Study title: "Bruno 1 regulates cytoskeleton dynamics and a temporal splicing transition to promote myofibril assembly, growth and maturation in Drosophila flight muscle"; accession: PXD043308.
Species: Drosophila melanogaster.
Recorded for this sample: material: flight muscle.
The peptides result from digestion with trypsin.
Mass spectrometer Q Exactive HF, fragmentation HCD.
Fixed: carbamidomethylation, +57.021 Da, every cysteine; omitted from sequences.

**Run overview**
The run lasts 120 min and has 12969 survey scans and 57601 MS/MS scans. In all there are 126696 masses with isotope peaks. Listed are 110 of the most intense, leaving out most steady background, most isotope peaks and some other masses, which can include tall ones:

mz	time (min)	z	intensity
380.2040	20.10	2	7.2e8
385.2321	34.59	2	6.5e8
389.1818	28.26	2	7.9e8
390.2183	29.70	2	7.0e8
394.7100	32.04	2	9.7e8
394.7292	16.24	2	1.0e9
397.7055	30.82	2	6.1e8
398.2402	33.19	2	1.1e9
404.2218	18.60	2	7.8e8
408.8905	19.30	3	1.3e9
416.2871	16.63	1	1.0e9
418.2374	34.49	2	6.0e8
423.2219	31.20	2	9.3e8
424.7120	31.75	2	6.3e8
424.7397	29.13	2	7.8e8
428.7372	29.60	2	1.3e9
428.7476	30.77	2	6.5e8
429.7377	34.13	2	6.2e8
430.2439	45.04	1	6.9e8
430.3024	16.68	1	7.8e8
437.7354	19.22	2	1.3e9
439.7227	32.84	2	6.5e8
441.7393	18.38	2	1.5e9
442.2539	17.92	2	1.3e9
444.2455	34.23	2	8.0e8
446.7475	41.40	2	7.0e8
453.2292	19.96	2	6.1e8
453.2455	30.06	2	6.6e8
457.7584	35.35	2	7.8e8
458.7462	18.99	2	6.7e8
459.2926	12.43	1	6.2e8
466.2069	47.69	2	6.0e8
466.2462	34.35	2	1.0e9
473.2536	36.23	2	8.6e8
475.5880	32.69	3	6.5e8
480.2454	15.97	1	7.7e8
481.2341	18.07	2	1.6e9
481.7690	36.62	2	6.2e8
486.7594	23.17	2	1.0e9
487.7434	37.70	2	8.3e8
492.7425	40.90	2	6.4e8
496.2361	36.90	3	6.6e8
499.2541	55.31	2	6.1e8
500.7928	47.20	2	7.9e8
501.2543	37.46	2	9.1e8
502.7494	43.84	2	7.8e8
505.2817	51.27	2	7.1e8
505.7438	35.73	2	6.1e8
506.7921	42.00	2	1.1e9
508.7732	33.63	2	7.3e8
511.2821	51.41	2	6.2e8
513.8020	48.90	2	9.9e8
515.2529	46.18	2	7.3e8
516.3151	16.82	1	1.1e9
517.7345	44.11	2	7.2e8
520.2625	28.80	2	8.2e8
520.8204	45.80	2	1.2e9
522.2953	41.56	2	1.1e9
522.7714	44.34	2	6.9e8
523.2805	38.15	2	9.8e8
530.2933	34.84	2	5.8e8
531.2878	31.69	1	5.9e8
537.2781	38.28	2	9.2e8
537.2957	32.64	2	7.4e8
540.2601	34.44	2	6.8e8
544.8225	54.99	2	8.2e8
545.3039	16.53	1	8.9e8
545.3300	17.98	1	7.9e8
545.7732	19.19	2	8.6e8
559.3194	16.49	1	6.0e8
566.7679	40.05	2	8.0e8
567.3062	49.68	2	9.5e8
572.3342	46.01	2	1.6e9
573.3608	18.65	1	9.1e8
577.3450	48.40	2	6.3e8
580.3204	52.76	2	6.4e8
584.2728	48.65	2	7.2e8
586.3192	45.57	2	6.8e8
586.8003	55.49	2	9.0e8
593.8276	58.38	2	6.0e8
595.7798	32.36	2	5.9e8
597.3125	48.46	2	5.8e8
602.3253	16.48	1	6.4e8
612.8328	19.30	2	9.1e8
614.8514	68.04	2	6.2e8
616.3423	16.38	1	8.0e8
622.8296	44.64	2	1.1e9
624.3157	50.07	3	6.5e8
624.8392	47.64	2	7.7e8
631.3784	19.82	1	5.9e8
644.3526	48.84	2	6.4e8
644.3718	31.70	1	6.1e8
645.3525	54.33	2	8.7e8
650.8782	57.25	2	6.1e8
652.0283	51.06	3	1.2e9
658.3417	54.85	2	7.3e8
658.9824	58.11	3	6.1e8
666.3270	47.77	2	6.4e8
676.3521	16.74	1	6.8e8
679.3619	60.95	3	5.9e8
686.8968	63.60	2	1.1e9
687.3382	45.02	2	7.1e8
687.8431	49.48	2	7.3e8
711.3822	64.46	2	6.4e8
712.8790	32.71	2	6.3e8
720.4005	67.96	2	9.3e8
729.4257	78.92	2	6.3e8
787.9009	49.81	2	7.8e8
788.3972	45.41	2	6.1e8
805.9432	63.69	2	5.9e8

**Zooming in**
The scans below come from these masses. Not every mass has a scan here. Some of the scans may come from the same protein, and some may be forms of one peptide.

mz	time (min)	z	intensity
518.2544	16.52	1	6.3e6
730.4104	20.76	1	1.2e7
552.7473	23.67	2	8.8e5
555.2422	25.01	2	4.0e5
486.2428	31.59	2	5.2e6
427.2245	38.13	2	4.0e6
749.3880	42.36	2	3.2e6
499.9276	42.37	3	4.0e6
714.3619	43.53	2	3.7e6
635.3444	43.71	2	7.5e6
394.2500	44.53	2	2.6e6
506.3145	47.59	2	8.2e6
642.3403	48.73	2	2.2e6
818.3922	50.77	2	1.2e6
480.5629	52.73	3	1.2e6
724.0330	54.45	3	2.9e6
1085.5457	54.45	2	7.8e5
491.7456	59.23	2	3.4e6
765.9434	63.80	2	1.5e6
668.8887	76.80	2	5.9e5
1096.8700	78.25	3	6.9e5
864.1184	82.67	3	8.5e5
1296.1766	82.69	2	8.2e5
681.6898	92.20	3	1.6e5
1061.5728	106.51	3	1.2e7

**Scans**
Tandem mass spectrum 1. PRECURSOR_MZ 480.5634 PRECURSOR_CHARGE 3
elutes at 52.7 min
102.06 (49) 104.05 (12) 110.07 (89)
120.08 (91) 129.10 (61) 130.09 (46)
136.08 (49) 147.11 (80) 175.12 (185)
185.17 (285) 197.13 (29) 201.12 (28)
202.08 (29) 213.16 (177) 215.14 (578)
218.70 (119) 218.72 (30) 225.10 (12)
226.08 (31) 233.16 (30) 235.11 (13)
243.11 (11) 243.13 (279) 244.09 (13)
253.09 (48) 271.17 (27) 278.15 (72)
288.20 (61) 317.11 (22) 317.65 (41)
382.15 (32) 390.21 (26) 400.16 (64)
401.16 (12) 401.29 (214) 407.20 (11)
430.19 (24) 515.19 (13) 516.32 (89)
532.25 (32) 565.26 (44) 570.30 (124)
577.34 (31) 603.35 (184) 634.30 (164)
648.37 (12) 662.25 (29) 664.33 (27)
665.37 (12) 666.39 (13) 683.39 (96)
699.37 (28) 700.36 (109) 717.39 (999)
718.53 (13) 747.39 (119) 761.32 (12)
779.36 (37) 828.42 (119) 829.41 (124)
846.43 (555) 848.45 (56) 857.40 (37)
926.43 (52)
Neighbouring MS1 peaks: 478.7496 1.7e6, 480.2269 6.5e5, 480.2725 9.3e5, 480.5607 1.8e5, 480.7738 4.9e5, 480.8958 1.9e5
Fragment assignments: 102.06 [imm. E]; 104.05 [imm. M]; 110.07 [imm. H]; 120.08 [imm. F]; 129.10 [y1-H2O+]; 130.09 [y1-NH3+]; 147.11 [y1+]; 233.16 [a2+]; 278.15 [y2+]; 407.20 [y3+]; 532.25 [y9++]; 565.26 [y5+]; 664.33 [y6+]; 779.36 [y7+]; 926.43 [y8+]
Putative IDs:
1. IFDHFDVGTEMK picked at isotope +1 (probable)
Protein: Laminin subunit alpha (LanA, Q00174)

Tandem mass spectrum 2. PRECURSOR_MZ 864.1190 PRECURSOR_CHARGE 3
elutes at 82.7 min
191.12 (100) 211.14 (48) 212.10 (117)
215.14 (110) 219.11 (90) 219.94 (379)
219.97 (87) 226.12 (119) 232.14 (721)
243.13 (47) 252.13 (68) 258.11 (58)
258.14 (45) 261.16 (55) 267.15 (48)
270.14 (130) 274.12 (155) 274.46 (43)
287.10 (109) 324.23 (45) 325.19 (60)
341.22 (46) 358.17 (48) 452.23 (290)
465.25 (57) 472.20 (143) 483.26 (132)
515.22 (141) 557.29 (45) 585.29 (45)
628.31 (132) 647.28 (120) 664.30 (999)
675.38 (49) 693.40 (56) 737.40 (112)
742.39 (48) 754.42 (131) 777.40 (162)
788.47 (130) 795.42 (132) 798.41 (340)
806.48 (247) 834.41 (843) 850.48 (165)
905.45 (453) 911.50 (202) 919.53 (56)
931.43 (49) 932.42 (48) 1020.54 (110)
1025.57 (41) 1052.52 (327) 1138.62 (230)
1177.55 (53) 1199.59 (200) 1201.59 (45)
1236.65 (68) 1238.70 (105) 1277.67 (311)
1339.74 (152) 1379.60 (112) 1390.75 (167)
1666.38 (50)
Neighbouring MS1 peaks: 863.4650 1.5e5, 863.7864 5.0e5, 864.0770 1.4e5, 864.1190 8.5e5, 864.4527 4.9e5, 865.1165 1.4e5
Fragment assignments: 191.12 [int FA-CO]; 211.14 [int PL]; 215.14 [int LE-CO]; 219.11 [int FA]; 226.12 [int PQ]; 243.13 [int LE]; 258.14 [b3+]; 261.16 [int IF]; 324.23 [int PLI]; 452.23 [y3+]; 465.25 [b5-H2O+]; 483.26 [b5+]; 647.28 [y5-NH3+]; 664.30 [y5+]; 675.38 [b7-H2O+]; 693.40 [b7+]; 777.40 [y6+]; 788.47 [b8-H2O+]; 806.48 [b8+]; 834.41 [y7+]; 905.45 [y8+]; 1052.52 [y9+]; 1199.59 [y10+]; 1201.59 [y22-NH3++]; 1277.67 [b13+]; 1390.75 [b14+]
Putative IDs:
1. LGSPQPLILEGGDIFFAGLPDNYR picked at isotope +1 (confident)
Protein: Laminin subunit alpha (LanA, Q00174)

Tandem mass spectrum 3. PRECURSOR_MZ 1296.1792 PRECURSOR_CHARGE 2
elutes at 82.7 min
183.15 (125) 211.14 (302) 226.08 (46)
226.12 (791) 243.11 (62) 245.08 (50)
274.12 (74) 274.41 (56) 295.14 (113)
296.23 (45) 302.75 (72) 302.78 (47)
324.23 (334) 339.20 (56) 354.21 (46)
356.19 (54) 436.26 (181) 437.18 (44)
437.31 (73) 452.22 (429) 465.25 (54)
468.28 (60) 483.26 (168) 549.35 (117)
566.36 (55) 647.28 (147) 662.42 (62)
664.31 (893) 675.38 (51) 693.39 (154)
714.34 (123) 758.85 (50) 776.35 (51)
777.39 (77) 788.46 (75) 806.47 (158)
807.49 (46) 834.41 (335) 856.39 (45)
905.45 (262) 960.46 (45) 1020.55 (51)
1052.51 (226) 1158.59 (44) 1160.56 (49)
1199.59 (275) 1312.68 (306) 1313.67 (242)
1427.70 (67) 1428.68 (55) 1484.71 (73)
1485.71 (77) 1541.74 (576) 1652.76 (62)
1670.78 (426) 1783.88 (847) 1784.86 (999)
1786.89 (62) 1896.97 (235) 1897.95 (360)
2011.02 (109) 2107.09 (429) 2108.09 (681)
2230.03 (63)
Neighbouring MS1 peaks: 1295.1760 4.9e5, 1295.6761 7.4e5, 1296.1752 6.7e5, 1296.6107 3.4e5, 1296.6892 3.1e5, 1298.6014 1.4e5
Fragment assignments: 183.15 [int PL-CO]; 211.14 [int PL]; 226.12 [int PQ]; 324.23 [int PLI]; 339.20 [int QPL]; 436.26 [int PQPL]; 437.31 [int PLIL]; 452.22 [y3+]; 465.25 [b5-H2O+]; 483.26 [b5+]; 566.36 [int PLILE]; 647.28 [y5-NH3+]; 662.42 [int PQPLIL]; 664.31 [y5+]; 675.38 [b7-H2O+]; 693.39 [b7+]; 777.39 [y6+]; 788.46 [b8-H2O+]; 806.47 [b8+]; 834.41 [y7+]; 905.45 [y8+]; 1052.51 [y9+]; 1199.59 [y10+]; 1312.68 [y11+]; 1427.70 [y12+]; 1484.71 [y13+]; 1485.71 [y13+ M+1]; 1541.74 [y14+]; 1652.76 [y15-H2O+]; 1670.78 [y15+]; 1783.88 [y16+]; 1896.97 [y17+]; 2107.09 [y19+]; 2108.09 [y19+ M+1]
Putative IDs:
1. LGSPQPLILEGGDIFFAGLPDNYR picked at isotope +2 (confident)
Protein: Laminin subunit alpha (LanA, Q00174)

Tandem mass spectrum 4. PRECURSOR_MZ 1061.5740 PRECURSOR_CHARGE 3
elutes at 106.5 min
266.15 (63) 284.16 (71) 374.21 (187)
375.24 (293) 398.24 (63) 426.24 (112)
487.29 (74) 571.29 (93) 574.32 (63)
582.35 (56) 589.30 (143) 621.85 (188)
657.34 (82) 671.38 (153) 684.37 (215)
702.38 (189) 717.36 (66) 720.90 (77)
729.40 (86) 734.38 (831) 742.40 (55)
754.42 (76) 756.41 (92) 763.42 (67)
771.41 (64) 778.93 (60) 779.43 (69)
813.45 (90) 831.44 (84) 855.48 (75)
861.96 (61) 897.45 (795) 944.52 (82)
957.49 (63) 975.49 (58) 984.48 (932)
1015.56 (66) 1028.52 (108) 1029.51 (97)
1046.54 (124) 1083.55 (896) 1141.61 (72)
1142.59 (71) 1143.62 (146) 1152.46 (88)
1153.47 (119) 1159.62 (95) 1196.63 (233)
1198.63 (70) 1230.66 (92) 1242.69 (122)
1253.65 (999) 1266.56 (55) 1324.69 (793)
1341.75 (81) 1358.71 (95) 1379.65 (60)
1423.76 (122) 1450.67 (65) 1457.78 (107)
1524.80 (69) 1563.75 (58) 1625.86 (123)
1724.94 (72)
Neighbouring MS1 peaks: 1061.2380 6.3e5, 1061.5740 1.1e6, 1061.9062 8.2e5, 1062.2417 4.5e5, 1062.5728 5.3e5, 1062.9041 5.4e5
Fragment assignments: no assignments
Putative IDs: none found

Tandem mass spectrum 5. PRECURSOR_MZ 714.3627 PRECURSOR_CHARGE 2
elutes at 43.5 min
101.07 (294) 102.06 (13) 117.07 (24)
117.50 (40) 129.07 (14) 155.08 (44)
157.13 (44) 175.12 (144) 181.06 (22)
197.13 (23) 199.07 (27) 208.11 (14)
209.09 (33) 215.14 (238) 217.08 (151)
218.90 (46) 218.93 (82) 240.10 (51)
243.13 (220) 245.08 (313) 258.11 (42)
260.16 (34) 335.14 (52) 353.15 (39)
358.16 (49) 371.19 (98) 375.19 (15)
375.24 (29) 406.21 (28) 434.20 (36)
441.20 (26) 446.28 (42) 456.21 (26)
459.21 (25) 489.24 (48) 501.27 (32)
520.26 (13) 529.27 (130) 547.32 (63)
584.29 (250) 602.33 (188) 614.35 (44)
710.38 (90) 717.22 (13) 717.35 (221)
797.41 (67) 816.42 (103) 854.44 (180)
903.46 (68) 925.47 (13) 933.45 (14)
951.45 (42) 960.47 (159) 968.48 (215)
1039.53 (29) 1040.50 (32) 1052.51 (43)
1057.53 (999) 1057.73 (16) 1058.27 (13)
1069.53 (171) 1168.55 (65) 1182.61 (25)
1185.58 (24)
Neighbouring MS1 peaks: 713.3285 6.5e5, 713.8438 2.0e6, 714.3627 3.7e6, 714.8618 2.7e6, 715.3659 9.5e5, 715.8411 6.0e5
Fragment assignments: 101.07 [imm. Q]; 102.06 [imm. E]; 155.08 [int PG]; 175.12 [y1+]; 215.14 [a2+]; 240.10 [int EQ-H2O]; 243.13 [b2+]; 258.11 [int EQ]; 371.19 [b3+]; 456.21 [int PGSVD]; 489.24 [y4+]; 520.26 [y10-H2O++]; 529.27 [y10++]; 584.29 [y11-H2O++]; 602.33 [y5+]; 717.35 [y6+]; 816.42 [y7+]; 903.46 [y8+]; 960.47 [y9+]; 1040.50 [y10-NH3+]; 1057.53 [y10+]; 1168.55 [y11-NH3+]; 1185.58 [y11+]
Putative IDs:
1. LEQPGSVDLNAER (confident)
Protein: Laminin subunit alpha (LanA, Q00174)
Probably co-isolated: DELTNGSYTATVR (2+, m/z 713.84): 245.08 [b2+]; 358.16 [b3+]; 375.24 [y3+]; 446.28 [y4+]; 459.21 [b4+]; 547.32 [y5+]; 710.38 [y6+]; 797.41 [y7+]; 854.44 [y8+]; 968.48 [y9+]; 1069.53 [y10+]; 1182.61 [y11+]

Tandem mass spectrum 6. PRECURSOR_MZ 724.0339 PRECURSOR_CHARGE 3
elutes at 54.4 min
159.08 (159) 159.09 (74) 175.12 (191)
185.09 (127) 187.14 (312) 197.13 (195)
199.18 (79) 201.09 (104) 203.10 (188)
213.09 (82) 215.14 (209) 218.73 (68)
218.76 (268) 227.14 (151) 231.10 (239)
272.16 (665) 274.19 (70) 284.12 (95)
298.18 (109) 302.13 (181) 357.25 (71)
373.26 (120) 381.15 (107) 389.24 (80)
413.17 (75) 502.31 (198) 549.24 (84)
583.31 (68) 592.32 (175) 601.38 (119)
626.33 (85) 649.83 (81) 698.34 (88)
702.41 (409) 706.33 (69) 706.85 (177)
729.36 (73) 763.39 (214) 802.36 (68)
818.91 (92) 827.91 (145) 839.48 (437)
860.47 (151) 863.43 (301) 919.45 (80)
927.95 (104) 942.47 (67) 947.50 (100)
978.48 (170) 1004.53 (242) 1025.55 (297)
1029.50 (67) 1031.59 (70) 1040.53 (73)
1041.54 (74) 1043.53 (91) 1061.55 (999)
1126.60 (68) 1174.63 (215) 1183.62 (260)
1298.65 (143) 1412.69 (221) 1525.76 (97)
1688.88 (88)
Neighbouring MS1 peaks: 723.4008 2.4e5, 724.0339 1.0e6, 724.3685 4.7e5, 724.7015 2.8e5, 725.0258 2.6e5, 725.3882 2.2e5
Fragment assignments: 159.09 [imm. W]; 175.12 [y1+]; 185.09 [int TT-H2O]; 187.14 [a2+]; 197.13 [b2-H2O+]; 201.09 [int EA]; 203.10 [int TT]; 213.09 [int TE-H2O]; 215.14 [b2+]; 231.10 [int TE]; 274.19 [y2+]; 284.12 [int TEA-H2O]; 298.18 [b3-H2O+]; 302.13 [int TEA]; 373.26 [y3+]; 583.31 [y10-H2O++]; 592.32 [y10++]; 649.83 [y11++]; 698.34 [y12-NH3++]; 702.41 [y6+]; 706.85 [y12++]; 763.39 [y13++]; 818.91 [y14-H2O++]; 827.91 [y14++]; 839.48 [y7+]; 863.43 [y15++]; 919.45 [y16-NH3++]; 927.95 [y16++]; 978.48 [y17++]; 1025.55 [y8+]; 1126.60 [y9+]; 1183.62 [y10+]; 1298.65 [y11+]; 1412.69 [y12+]; 1525.76 [y13+]
Putative IDs:
1. ITTEAELNDGTWHTVEVVR (confident)
Protein: Laminin subunit alpha (LanA, Q00174)
Probably co-isolated: TGLIGGSGTAEIELK (2+, m/z 723.40): 159.08 [b2+]; 272.16 [b3+]; 389.24 [y3+]; 860.47 [y8+]; 1004.53 [y10+]; 1061.55 [y11+]; 1174.63 [y12+]

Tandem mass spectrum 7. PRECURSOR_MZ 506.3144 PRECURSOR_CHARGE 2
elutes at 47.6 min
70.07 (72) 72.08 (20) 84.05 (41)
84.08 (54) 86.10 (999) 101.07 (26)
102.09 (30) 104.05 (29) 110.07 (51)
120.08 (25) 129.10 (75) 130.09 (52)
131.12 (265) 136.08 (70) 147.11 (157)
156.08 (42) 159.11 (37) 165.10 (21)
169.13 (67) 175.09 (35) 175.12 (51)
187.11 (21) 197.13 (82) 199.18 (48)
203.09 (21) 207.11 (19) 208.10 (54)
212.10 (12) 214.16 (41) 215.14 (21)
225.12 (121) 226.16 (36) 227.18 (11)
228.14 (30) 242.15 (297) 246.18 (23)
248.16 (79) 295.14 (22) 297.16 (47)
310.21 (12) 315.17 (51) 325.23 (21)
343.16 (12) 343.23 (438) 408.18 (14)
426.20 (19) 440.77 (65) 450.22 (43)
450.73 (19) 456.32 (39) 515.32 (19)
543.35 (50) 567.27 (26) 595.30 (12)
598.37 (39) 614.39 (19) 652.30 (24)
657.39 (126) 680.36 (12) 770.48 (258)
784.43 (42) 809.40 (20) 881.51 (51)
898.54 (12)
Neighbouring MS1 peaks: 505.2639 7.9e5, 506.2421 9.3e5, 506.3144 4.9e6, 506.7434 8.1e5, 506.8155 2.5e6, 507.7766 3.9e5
Fragment assignments: 70.07 [imm. P]; 72.08 [imm. V]; 84.05 [imm. Q-NH3]; 84.08 [imm. K-NH3]; 86.10 [imm. L/I]; 101.07 [imm. Q]; 129.10 [y1-H2O+]; 130.09 [y1-NH3+]; 147.11 [y1+]; 169.13 [int PV-CO]; 197.13 [int PV]; 214.16 [a2+]; 225.12 [b2-NH3+]; 228.14 [int IN]; 242.15 [b2+]; 246.18 [y2+]; 297.16 [int INS-H2O]; 310.21 [int LPV]; 315.17 [int INS]; 325.23 [y3-H2O+]; 343.23 [y3+]; 440.77 [y8-H2O++]; 456.32 [y4+]; 543.35 [y5+]; 657.39 [y6+]; 770.48 [y7+]; 881.51 [y8-NH3+]; 898.54 [y8+]
Putative IDs:
1. LQINSLPVK (confident)
Protein: Laminin subunit alpha (LanA, Q00174)

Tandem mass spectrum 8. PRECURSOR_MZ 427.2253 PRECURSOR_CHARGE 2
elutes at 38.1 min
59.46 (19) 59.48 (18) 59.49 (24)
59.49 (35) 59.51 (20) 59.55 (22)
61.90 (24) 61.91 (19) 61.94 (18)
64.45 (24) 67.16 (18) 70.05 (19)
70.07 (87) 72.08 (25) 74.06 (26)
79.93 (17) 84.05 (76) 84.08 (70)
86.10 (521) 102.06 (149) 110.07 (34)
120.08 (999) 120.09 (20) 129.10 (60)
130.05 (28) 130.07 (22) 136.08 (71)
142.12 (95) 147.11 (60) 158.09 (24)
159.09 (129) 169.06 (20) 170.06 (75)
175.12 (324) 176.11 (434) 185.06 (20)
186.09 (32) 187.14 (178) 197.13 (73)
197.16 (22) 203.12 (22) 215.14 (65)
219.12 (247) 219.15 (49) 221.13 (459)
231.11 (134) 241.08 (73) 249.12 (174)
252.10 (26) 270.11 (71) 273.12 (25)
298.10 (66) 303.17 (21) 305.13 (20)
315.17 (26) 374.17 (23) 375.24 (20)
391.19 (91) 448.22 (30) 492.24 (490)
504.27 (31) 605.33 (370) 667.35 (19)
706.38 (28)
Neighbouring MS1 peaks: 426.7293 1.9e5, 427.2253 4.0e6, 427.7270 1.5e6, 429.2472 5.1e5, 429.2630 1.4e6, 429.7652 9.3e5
Fragment assignments: 74.06 [imm. T]; 86.10 [imm. L/I]; 120.08 [imm. F]; 158.09 [y1-NH3+]; 175.12 [y1+]; 187.14 [int TI-CO]; 197.13 [int TI-H2O]; 215.14 [int TI]; 221.13 [a2+]; 231.11 [b2-H2O+]; 249.12 [b2+]; 273.12 [y2-NH3+]; 303.17 [y5++]; 374.17 [y3-NH3+]; 391.19 [y3+]; 492.24 [y4+]; 605.33 [y5+]; 706.38 [y6+]
Putative IDs:
1. FTITTDR (confident)
Protein: Laminin subunit alpha (LanA, Q00174)

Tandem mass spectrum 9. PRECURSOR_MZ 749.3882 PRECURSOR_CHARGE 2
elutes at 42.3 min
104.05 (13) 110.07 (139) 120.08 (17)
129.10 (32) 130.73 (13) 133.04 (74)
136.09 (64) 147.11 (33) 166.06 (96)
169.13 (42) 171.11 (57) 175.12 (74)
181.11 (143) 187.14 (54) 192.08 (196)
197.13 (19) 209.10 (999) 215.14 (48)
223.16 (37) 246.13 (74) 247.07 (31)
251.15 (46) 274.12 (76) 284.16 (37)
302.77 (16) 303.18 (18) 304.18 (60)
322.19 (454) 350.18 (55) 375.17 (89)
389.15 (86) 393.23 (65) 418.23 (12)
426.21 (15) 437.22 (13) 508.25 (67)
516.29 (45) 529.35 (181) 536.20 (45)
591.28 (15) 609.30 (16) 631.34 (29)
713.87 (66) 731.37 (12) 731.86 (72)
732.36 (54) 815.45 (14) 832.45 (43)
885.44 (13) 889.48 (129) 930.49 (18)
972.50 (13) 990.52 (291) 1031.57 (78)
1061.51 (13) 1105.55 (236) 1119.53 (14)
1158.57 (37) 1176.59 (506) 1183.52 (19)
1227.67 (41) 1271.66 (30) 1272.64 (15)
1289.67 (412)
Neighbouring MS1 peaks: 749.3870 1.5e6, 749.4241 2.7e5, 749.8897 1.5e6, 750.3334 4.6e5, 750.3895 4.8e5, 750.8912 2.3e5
Fragment assignments: 110.07 [imm. H]; 175.12 [y1+]; 181.11 [a2+]; 209.10 [b2+]; 223.16 [int HL-CO]; 251.15 [int HL]; 303.18 [y2+]; 304.18 [b3-H2O+]; 322.19 [b3+]; 393.23 [b4+]; 437.22 [int HLAD]; 508.25 [b5+]; 529.35 [y4+]; 591.28 [b6-H2O+]; 609.30 [b6+]; 713.87 [y13++]; 832.45 [y7+]; 889.48 [y8+]; 990.52 [y9+]; 1105.55 [y10+]; 1158.57 [y11-H2O+]; 1176.59 [y11+]; 1271.66 [y12-H2O+]; 1272.64 [y12-NH3+]; 1289.67 [y12+]
Putative IDs:
1. AHLADTGSTDLLQR (confident)
Protein: Laminin subunit alpha (LanA, Q00174)

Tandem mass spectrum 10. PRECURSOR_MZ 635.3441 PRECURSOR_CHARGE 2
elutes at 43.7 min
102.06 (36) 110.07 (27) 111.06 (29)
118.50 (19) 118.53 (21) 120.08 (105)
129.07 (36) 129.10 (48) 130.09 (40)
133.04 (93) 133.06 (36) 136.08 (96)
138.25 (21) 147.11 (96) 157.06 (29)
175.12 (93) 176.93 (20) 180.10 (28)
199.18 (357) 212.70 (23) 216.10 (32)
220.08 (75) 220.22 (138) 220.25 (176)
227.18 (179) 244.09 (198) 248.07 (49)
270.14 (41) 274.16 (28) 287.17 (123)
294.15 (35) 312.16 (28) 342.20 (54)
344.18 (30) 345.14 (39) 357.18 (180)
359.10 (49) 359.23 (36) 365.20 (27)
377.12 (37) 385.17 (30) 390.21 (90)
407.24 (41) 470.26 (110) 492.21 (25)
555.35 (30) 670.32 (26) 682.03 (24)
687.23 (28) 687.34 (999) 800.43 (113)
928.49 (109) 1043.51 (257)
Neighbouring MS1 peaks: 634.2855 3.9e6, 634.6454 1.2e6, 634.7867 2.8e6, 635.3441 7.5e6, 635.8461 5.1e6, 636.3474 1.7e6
Fragment assignments: 102.06 [imm. E]; 175.12 [y1+]; 199.18 [a2+]; 216.10 [int SQ]; 227.18 [b2+]; 244.09 [int DQ]; 342.20 [b3+]; 344.18 [y6++]; 345.14 [int ESQ]; 357.18 [int IDQ]; 385.17 [int PAES]; 390.21 [y3+]; 470.26 [b4+]; 670.32 [y6-NH3+]; 687.34 [y6+]; 800.43 [y7+]; 928.49 [y8+]; 1043.51 [y9+]
Putative IDs:
1. LIDQLPAESQR (confident)
Protein: Laminin subunit alpha (LanA, Q00174)

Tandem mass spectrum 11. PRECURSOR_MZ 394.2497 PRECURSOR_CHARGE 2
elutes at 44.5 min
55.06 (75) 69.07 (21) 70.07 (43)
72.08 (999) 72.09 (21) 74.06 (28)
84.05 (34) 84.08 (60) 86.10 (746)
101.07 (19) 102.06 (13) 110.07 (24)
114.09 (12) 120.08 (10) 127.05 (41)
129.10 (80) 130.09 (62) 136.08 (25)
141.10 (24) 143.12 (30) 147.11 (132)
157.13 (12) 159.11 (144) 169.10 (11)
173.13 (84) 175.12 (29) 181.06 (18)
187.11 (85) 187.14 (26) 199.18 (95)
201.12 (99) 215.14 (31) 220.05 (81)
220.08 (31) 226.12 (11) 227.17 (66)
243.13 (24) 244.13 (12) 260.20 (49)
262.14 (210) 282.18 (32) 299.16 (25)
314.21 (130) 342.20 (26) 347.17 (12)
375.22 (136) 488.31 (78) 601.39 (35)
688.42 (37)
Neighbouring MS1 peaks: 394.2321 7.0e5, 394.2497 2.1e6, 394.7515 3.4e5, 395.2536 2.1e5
Fragment assignments: 72.08 [imm. V]; 84.08 [imm. K-NH3]; 86.10 [imm. L/I]; 129.10 [y1-H2O+]; 130.09 [y1-NH3+]; 147.11 [y1+]; 159.11 [a2+]; 169.10 [b2-H2O+]; 173.13 [int SL-CO]; 187.11 [b2+]; 199.18 [int LL-CO]; 201.12 [int SL]; 227.17 [int LL]; 244.13 [y2-H2O+]; 262.14 [y2+]; 282.18 [b3-H2O+]; 314.21 [int SLL]; 342.20 [int LID]; 375.22 [y3+]; 488.31 [y4+]; 601.39 [y5+]; 688.42 [y6+]
Putative IDs:
1. VSLLIDK (confident)
Protein: Laminin subunit alpha (LanA, Q00174)

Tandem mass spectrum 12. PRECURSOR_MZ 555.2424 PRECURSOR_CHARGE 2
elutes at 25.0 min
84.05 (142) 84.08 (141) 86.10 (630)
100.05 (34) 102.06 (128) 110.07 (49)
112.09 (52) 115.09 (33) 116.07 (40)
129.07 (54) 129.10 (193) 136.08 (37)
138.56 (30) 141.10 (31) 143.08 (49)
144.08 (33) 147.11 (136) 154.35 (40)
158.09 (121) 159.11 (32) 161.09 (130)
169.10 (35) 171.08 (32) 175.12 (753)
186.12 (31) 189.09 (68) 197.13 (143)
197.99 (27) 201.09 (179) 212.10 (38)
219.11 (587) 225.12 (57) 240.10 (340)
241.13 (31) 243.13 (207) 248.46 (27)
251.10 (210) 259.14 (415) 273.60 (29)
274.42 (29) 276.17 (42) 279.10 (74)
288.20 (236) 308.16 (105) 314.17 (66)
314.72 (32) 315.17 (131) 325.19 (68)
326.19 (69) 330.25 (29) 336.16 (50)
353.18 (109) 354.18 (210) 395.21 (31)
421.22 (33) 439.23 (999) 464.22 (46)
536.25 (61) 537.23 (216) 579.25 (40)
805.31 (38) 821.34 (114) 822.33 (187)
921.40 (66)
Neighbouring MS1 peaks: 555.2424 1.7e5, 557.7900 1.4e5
Fragment assignments: 84.05 [imm. E-H2O]; 84.08 [imm. K-NH3]; 102.06 [imm. E]; 129.10 [y1-H2O+]; 147.11 [y1+]; 161.09 [a2+]; 171.08 [b2-H2O+]; 189.09 [b2+]; 464.22 [y4+]; 579.25 [y5+]; 822.33 [y7+]; 921.40 [y8+]
Putative IDs:
1. TSVNEDGMEK (probable)
Protein: Laminin subunit alpha (LanA, Q00174)

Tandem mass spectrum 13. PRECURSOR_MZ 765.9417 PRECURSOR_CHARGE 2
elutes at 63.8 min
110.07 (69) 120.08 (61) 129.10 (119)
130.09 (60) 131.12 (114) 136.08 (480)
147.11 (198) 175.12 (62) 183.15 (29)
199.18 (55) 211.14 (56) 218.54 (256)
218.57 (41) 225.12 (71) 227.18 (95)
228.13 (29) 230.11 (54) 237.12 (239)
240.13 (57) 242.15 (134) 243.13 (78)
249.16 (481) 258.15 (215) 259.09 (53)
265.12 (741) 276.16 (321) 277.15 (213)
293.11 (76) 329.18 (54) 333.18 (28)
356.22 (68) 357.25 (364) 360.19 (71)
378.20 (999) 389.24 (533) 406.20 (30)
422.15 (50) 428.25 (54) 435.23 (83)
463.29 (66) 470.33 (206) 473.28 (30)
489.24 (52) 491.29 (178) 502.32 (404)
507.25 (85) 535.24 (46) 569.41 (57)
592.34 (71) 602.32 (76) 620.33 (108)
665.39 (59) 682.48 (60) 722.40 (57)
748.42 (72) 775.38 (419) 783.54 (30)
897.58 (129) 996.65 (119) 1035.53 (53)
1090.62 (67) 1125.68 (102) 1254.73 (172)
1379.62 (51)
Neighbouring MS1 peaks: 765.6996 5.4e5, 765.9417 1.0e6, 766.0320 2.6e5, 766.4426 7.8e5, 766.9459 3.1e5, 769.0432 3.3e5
Fragment assignments: 129.10 [y1-H2O+]; 130.09 [y1-NH3+]; 136.08 [imm. Y]; 147.11 [y1+]; 249.16 [a2+]; 277.15 [b2+]; 329.18 [int NTL]; 357.25 [y3+]; 378.20 [a3+]; 406.20 [b3+]; 422.15 [int YEE]; 428.25 [int VNTL]; 470.33 [y4+]; 507.25 [a4+]; 535.24 [b4+]; 569.41 [y5+]; 682.48 [y6+]; 783.54 [y7+]; 897.58 [y8+]; 996.65 [y9+]; 1125.68 [y10+]; 1254.73 [y11+]
Putative IDs:
1. LYEEVNTLVLPIK (confident)
Protein: Laminin subunit alpha (LanA, Q00174)
Probably co-isolated: LQLGGYFHNDDFIPNEPYR (3+, m/z 765.70): 175.12 [y1+]; 242.15 [b2+]; 435.23 [y3+]; 775.38 [y6+]; 1035.53 [y8+]; 1379.62 [y11+]

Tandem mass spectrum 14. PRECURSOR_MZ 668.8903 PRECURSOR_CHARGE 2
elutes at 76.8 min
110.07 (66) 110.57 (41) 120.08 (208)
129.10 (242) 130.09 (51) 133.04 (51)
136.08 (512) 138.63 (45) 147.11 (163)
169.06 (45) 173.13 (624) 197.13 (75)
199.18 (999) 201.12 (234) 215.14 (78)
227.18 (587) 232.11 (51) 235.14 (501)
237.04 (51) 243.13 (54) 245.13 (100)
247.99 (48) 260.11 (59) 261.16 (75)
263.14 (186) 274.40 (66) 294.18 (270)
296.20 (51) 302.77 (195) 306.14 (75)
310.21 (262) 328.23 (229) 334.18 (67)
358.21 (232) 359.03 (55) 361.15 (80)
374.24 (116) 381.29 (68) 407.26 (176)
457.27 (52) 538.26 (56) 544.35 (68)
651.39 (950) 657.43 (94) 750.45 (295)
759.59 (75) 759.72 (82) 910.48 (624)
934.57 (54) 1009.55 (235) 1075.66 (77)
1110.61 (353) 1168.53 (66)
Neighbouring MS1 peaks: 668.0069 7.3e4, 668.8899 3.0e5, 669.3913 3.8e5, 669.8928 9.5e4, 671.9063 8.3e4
Fragment assignments: 120.08 [imm. F]; 129.10 [y1-H2O+]; 130.09 [y1-NH3+]; 133.04 [imm. C(cam)]; 147.11 [y1+]; 173.13 [int TV-CO]; 197.13 [int VP]; 199.18 [a2+]; 201.12 [int TV]; 215.14 [int LT]; 227.18 [b2+]; 232.11 [int VC-CO]; 245.13 [int PF]; 260.11 [int VC]; 294.18 [y2+]; 310.21 [b3-H2O+]; 328.23 [b3+]; 358.21 [int PFL]; 361.15 [int TVC]; 407.26 [y3+]; 651.39 [y5+]; 750.45 [y6+]; 910.48 [y7+]; 1009.55 [y8+]; 1110.61 [y9+]
Putative IDs:
1. LLTVCVPFLFK (confident)
Protein: Iron-sulfur clusters transporter ABCB7, mitochondrial (ABCB7, Q9W0C5)
Probably co-isolated: YVAAYLLAVLGGK (2+, m/z 669.40): 261.16 [y3+]; 263.14 [b2+]; 334.18 [b3+]; 374.24 [y4+]; 544.35 [y6+]; 657.43 [y7+]

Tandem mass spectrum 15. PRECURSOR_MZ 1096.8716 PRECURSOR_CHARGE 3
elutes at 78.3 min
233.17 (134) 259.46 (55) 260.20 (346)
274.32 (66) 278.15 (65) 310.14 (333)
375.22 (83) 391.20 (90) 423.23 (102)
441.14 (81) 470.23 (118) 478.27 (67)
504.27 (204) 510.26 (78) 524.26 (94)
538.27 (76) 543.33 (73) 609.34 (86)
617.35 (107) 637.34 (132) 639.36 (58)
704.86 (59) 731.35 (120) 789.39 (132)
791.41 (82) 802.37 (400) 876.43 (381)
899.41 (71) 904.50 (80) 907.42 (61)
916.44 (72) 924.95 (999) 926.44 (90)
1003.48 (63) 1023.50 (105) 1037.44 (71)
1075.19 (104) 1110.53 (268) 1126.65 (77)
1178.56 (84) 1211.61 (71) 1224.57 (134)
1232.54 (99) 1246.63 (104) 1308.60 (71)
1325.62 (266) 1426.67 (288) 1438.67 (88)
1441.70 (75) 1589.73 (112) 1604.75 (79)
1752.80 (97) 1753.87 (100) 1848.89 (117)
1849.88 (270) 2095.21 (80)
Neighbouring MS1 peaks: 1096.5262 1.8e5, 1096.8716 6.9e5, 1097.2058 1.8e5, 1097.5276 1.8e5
Fragment assignments: 233.17 [a2+]; 260.20 [y2+]; 310.14 [int PPD]; 375.22 [y3+]; 423.23 [int PPDL]; 470.23 [int PGISD]; 504.27 [y4+]; 609.34 [a6+]; 617.35 [y5+]; 637.34 [b6+]; 789.39 [y7+]; 791.41 [b8+]; 876.43 [y8+]; 904.50 [b9+]; 916.44 [y17-NH3++]; 924.95 [y17++]; 1023.50 [y9+]; 1110.53 [y10+]; 1224.57 [y11+]; 1308.60 [y12-NH3+]; 1325.62 [y12+]; 1426.67 [y13+]; 1848.89 [y17+]; 1849.88 [y17+ M+1]
Putative IDs:
1. LFVGGYPGISDFNAPPDLTTNSFSGDIEDLK picked at isotope +2 (probable)
Protein: Laminin subunit alpha (LanA, Q00174)

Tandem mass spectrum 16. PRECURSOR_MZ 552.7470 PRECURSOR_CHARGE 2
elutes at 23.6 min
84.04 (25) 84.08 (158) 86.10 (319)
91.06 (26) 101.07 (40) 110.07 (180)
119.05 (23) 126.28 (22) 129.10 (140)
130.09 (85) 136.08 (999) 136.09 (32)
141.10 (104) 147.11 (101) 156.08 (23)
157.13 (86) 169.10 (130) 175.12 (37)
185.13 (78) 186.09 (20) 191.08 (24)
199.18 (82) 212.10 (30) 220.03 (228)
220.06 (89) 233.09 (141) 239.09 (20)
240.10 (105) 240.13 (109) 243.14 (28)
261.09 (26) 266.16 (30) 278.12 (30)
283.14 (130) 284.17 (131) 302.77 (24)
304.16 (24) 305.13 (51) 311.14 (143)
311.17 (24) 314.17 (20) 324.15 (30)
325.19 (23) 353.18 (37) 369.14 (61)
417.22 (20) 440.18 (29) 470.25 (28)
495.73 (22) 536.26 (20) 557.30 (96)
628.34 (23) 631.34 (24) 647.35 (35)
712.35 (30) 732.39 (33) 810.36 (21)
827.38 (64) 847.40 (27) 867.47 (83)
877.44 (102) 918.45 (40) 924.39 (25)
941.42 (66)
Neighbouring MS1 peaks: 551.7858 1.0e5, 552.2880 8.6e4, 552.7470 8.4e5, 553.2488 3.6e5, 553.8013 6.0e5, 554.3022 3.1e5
Fragment assignments: 84.04 [imm. Q-NH3]; 84.08 [imm. K-NH3]; 101.07 [imm. Q]; 110.07 [imm. H]; 129.10 [y1-H2O+]; 130.09 [y1-NH3+]; 136.08 [imm. Y]; 147.11 [y1+]; 261.09 [b2-NH3+]; 266.16 [y2-H2O+]; 278.12 [b2+]; 284.17 [y2+]; 470.25 [y3+]; 712.35 [y5+]; 810.36 [y6-NH3+]; 827.38 [y6+]; 924.39 [y7-NH3+]; 941.42 [y7+]
Putative IDs:
1. YNDNQWHK (confident)
Protein: Laminin subunit alpha (LanA, Q00174)

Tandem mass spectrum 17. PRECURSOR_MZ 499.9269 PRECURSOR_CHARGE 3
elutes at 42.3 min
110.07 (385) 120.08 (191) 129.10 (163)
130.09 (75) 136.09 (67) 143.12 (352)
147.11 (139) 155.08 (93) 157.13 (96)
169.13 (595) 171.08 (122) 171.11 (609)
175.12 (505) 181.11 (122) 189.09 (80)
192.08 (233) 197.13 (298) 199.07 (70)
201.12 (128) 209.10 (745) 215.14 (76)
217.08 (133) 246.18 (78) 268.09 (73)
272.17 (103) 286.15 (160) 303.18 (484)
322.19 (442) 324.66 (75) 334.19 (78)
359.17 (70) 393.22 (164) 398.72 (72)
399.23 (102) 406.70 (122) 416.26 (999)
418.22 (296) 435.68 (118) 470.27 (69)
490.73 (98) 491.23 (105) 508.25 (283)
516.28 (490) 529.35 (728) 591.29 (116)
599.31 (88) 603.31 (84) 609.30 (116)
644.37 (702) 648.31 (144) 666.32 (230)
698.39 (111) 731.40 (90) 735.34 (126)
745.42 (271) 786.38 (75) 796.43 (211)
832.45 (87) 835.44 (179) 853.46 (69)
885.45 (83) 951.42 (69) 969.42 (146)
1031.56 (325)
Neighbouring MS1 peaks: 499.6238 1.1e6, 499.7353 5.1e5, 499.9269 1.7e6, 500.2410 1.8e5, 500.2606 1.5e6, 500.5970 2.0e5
The same neutral mass as scan 9, at another charge and at about the same time. The peaks in common include that scan's b3+, b4+, b5+, b6+, y1+, y2+, y4+ and y7+.
Fragment assignments: 110.07 [imm. H]; 171.08 [int ST-H2O]; 175.12 [y1+]; 181.11 [a2+]; 189.09 [int ST]; 199.07 [int DT-H2O]; 209.10 [b2+]; 217.08 [int DT]; 286.15 [y2-NH3+]; 303.18 [y2+]; 322.19 [b3+]; 324.66 [b7-H2O++]; 393.22 [b4+]; 416.26 [y3+]; 508.25 [b5+]; 529.35 [y4+]; 591.29 [b6-H2O+]; 609.30 [b6+]; 644.37 [y5+]; 648.31 [b7-H2O+]; 666.32 [b7+]; 735.34 [b8-H2O+]; 745.42 [y6+]; 832.45 [y7+]; 951.42 [b10-H2O+]; 969.42 [b10+]
Putative IDs:
1. AHLADTGSTDLLQR (confident)
Protein: Laminin subunit alpha (LanA, Q00174)

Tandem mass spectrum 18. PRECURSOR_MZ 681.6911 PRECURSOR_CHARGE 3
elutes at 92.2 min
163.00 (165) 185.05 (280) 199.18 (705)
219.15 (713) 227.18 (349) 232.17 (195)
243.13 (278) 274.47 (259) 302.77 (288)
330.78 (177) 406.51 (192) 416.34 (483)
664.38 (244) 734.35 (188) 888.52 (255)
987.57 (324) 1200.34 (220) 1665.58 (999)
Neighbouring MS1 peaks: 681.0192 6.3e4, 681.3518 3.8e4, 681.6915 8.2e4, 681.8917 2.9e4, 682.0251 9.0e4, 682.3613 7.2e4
Fragment assignments: no assignments
Putative IDs: not identified

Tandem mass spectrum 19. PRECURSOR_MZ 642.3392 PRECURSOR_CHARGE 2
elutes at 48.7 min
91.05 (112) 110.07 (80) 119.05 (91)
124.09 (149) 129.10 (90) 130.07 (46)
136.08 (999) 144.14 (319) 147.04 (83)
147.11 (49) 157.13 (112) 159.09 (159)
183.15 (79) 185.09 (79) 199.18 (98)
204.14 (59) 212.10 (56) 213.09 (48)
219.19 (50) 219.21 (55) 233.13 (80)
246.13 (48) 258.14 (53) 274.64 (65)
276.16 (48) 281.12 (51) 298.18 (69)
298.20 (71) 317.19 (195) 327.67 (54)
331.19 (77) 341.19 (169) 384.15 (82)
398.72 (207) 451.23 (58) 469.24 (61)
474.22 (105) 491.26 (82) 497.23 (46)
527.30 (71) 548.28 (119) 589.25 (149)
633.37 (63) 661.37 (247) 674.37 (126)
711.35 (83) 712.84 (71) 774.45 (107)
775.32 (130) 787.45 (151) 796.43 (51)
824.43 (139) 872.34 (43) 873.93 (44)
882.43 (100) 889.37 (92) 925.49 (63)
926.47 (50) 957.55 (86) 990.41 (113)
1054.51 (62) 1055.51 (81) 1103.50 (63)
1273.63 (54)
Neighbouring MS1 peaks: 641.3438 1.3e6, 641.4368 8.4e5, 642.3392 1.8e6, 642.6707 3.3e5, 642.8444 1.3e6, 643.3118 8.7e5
Fragment assignments: 110.07 [imm. H]; 129.10 [y1-H2O+]; 147.11 [y1+]; 185.09 [a2+]; 204.14 [y2+]; 213.09 [b2+]; 341.19 [y3+]; 384.15 [b4+]; 469.24 [a5+]; 497.23 [b5+]; 527.30 [y5+]; 674.37 [y6+]; 787.45 [y7+]; 925.49 [b9-H2O+]; 926.47 [b9-NH3+]; 957.55 [y9+]
Putative IDs:
1. DPNGLLFSVHGK (confident)
Protein: Laminin subunit alpha (LanA, Q00174)

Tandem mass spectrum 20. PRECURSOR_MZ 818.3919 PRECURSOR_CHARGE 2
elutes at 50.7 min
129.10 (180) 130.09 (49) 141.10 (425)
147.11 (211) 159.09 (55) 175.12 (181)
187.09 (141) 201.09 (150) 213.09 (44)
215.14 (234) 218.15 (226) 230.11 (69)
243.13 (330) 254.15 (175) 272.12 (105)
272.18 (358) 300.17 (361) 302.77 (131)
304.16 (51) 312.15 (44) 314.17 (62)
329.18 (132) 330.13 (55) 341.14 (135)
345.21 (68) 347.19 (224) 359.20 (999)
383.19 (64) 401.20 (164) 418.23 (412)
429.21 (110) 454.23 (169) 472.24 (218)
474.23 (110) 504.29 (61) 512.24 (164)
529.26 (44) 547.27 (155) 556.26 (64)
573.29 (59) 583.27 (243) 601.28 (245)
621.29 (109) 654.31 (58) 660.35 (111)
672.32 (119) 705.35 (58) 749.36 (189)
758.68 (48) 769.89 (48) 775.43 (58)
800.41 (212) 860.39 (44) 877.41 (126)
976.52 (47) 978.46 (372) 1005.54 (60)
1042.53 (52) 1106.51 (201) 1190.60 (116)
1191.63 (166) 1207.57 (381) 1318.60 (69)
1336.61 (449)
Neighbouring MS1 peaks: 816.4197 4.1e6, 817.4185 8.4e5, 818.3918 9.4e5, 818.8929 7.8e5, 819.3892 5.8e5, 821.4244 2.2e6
Fragment assignments: 159.09 [imm. W]; 175.12 [y1+]; 272.18 [a2+]; 300.17 [b2+]; 359.20 [y3+]; 429.21 [b3+]; 474.23 [y4+]; 621.29 [y5+]; 749.36 [y6+]; 860.39 [y7-NH3+]; 877.41 [y7+]; 978.46 [y8+]; 1106.51 [y9+]; 1207.57 [y10+]; 1318.60 [y11-H2O+]; 1336.61 [y11+]
Putative IDs:
1. LWETQTQQFDPSR (confident)
Protein: Iron-sulfur clusters transporter ABCB7, mitochondrial (ABCB7, Q9W0C5)

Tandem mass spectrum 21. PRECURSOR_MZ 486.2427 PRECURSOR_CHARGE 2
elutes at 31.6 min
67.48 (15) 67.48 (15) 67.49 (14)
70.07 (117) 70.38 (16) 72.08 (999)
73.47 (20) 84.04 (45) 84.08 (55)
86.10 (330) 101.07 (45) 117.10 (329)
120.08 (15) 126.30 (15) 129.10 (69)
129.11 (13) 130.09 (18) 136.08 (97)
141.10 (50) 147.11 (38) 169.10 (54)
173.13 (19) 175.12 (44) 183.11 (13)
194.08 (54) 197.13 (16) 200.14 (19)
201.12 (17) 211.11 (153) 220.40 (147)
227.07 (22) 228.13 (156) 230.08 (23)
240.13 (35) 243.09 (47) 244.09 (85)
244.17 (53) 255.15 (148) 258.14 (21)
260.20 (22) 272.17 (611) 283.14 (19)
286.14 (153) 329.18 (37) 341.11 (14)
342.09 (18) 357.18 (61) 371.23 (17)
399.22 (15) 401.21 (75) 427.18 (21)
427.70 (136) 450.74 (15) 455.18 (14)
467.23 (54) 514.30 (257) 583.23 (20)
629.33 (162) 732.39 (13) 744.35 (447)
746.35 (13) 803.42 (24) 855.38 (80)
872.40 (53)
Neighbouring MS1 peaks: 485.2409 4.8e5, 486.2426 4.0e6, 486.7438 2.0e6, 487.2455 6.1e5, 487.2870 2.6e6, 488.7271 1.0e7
Fragment assignments: 70.07 [imm. P]; 72.08 [imm. V]; 84.04 [imm. E-H2O]; 86.10 [imm. L/I]; 101.07 [imm. Q]; 129.11 [imm. R]; 175.12 [y1+]; 200.14 [a2+]; 211.11 [b2-NH3+]; 228.13 [b2+]; 244.09 [int QD]; 255.15 [y2-NH3+]; 272.17 [y2+]; 401.21 [y3+]; 427.70 [y7-H2O++]; 514.30 [y4+]; 629.33 [y5+]; 744.35 [y6+]; 855.38 [y7-NH3+]
Putative IDs:
1. VQDDLEPR (confident)
Protein: Laminin subunit alpha (LanA, Q00174)

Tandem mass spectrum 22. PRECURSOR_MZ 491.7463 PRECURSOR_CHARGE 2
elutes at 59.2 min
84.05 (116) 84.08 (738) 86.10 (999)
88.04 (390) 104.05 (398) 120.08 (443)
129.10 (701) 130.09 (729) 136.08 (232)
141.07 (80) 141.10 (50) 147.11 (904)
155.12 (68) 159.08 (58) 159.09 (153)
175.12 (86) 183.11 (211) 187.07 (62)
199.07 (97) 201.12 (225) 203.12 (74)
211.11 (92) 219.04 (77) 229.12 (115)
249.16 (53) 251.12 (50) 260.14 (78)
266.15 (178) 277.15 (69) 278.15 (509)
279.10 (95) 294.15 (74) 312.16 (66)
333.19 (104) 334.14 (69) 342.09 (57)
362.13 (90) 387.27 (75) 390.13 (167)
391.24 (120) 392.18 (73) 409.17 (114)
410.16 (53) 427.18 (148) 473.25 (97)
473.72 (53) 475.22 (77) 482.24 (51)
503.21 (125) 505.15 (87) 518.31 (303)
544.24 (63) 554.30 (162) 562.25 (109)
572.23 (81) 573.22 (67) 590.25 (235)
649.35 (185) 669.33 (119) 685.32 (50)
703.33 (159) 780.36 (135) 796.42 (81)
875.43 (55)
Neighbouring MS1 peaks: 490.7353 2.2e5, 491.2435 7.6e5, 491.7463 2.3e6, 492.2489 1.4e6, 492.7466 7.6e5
Fragment assignments: 86.10 [imm. L/I]; 88.04 [imm. D]; 104.05 [imm. M]; 120.08 [imm. F]; 159.08 [a2+]; 175.12 [y1+]; 187.07 [b2+]; 334.14 [b3+]; 387.27 [y3+]; 518.31 [y4+]; 649.35 [y5+]; 796.42 [y6+]
Putative IDs:
1. ADFMMVLR (confident)
Protein: Laminin subunit alpha (LanA, Q00174)

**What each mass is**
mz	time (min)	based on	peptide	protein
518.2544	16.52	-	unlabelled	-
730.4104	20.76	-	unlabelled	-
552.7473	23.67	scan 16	YNDNQWHK	LanA
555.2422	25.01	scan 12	TSVNEDGMEK	LanA
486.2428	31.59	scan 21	VQDDLEPR	LanA
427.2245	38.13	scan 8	FTITTDR	LanA
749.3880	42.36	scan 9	AHLADTGSTDLLQR	LanA
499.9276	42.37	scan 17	AHLADTGSTDLLQR	LanA
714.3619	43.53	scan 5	LEQPGSVDLNAER	LanA
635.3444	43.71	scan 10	LIDQLPAESQR	LanA
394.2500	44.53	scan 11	VSLLIDK	LanA
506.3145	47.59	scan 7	LQINSLPVK	LanA
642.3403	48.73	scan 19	DPNGLLFSVHGK	LanA
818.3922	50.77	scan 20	LWETQTQQFDPSR	ABCB7
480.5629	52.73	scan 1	IFDHFDVGTEMK picked at isotope +1	LanA
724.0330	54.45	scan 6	ITTEAELNDGTWHTVEVVR	LanA
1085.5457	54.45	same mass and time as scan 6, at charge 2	ITTEAELNDGTWHTVEVVR	LanA
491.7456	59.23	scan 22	ADFMMVLR	LanA
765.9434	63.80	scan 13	LYEEVNTLVLPIK	LanA
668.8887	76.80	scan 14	LLTVCVPFLFK	ABCB7
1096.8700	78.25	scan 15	LFVGGYPGISDFNAPPDLTTNSFSGDIEDLK picked at isotope +2	LanA
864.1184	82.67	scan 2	LGSPQPLILEGGDIFFAGLPDNYR picked at isotope +1	LanA
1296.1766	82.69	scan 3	LGSPQPLILEGGDIFFAGLPDNYR picked at isotope +2	LanA
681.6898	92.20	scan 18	unlabelled	-
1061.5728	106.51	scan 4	unlabelled	-

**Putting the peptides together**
- Scans 1, 2, 3, 5, 6, 7, 8, 9, 10, 11, 12, 13, 15, 16, 17, 19, 21 and 22: 16 peptides of Laminin subunit alpha (LanA, Q00174). These scans cover residues 1108-1117, 1299-1305, 1723-1730, 2286-2298, 2494-2507, 2515-2522, 2550-2560, 2812-2842, 2955-2962, 3158-3181, 3360-3368, 3423-3441, 3446-3465, 3547-3558 and 3567-3578 of its 3712 residues.
- Scans 14 and 20: 2 peptides of Iron-sulfur clusters transporter ABCB7, mitochondrial (ABCB7, Q9W0C5). These scans cover residues 170-180 and 716-728 of its 743 residues.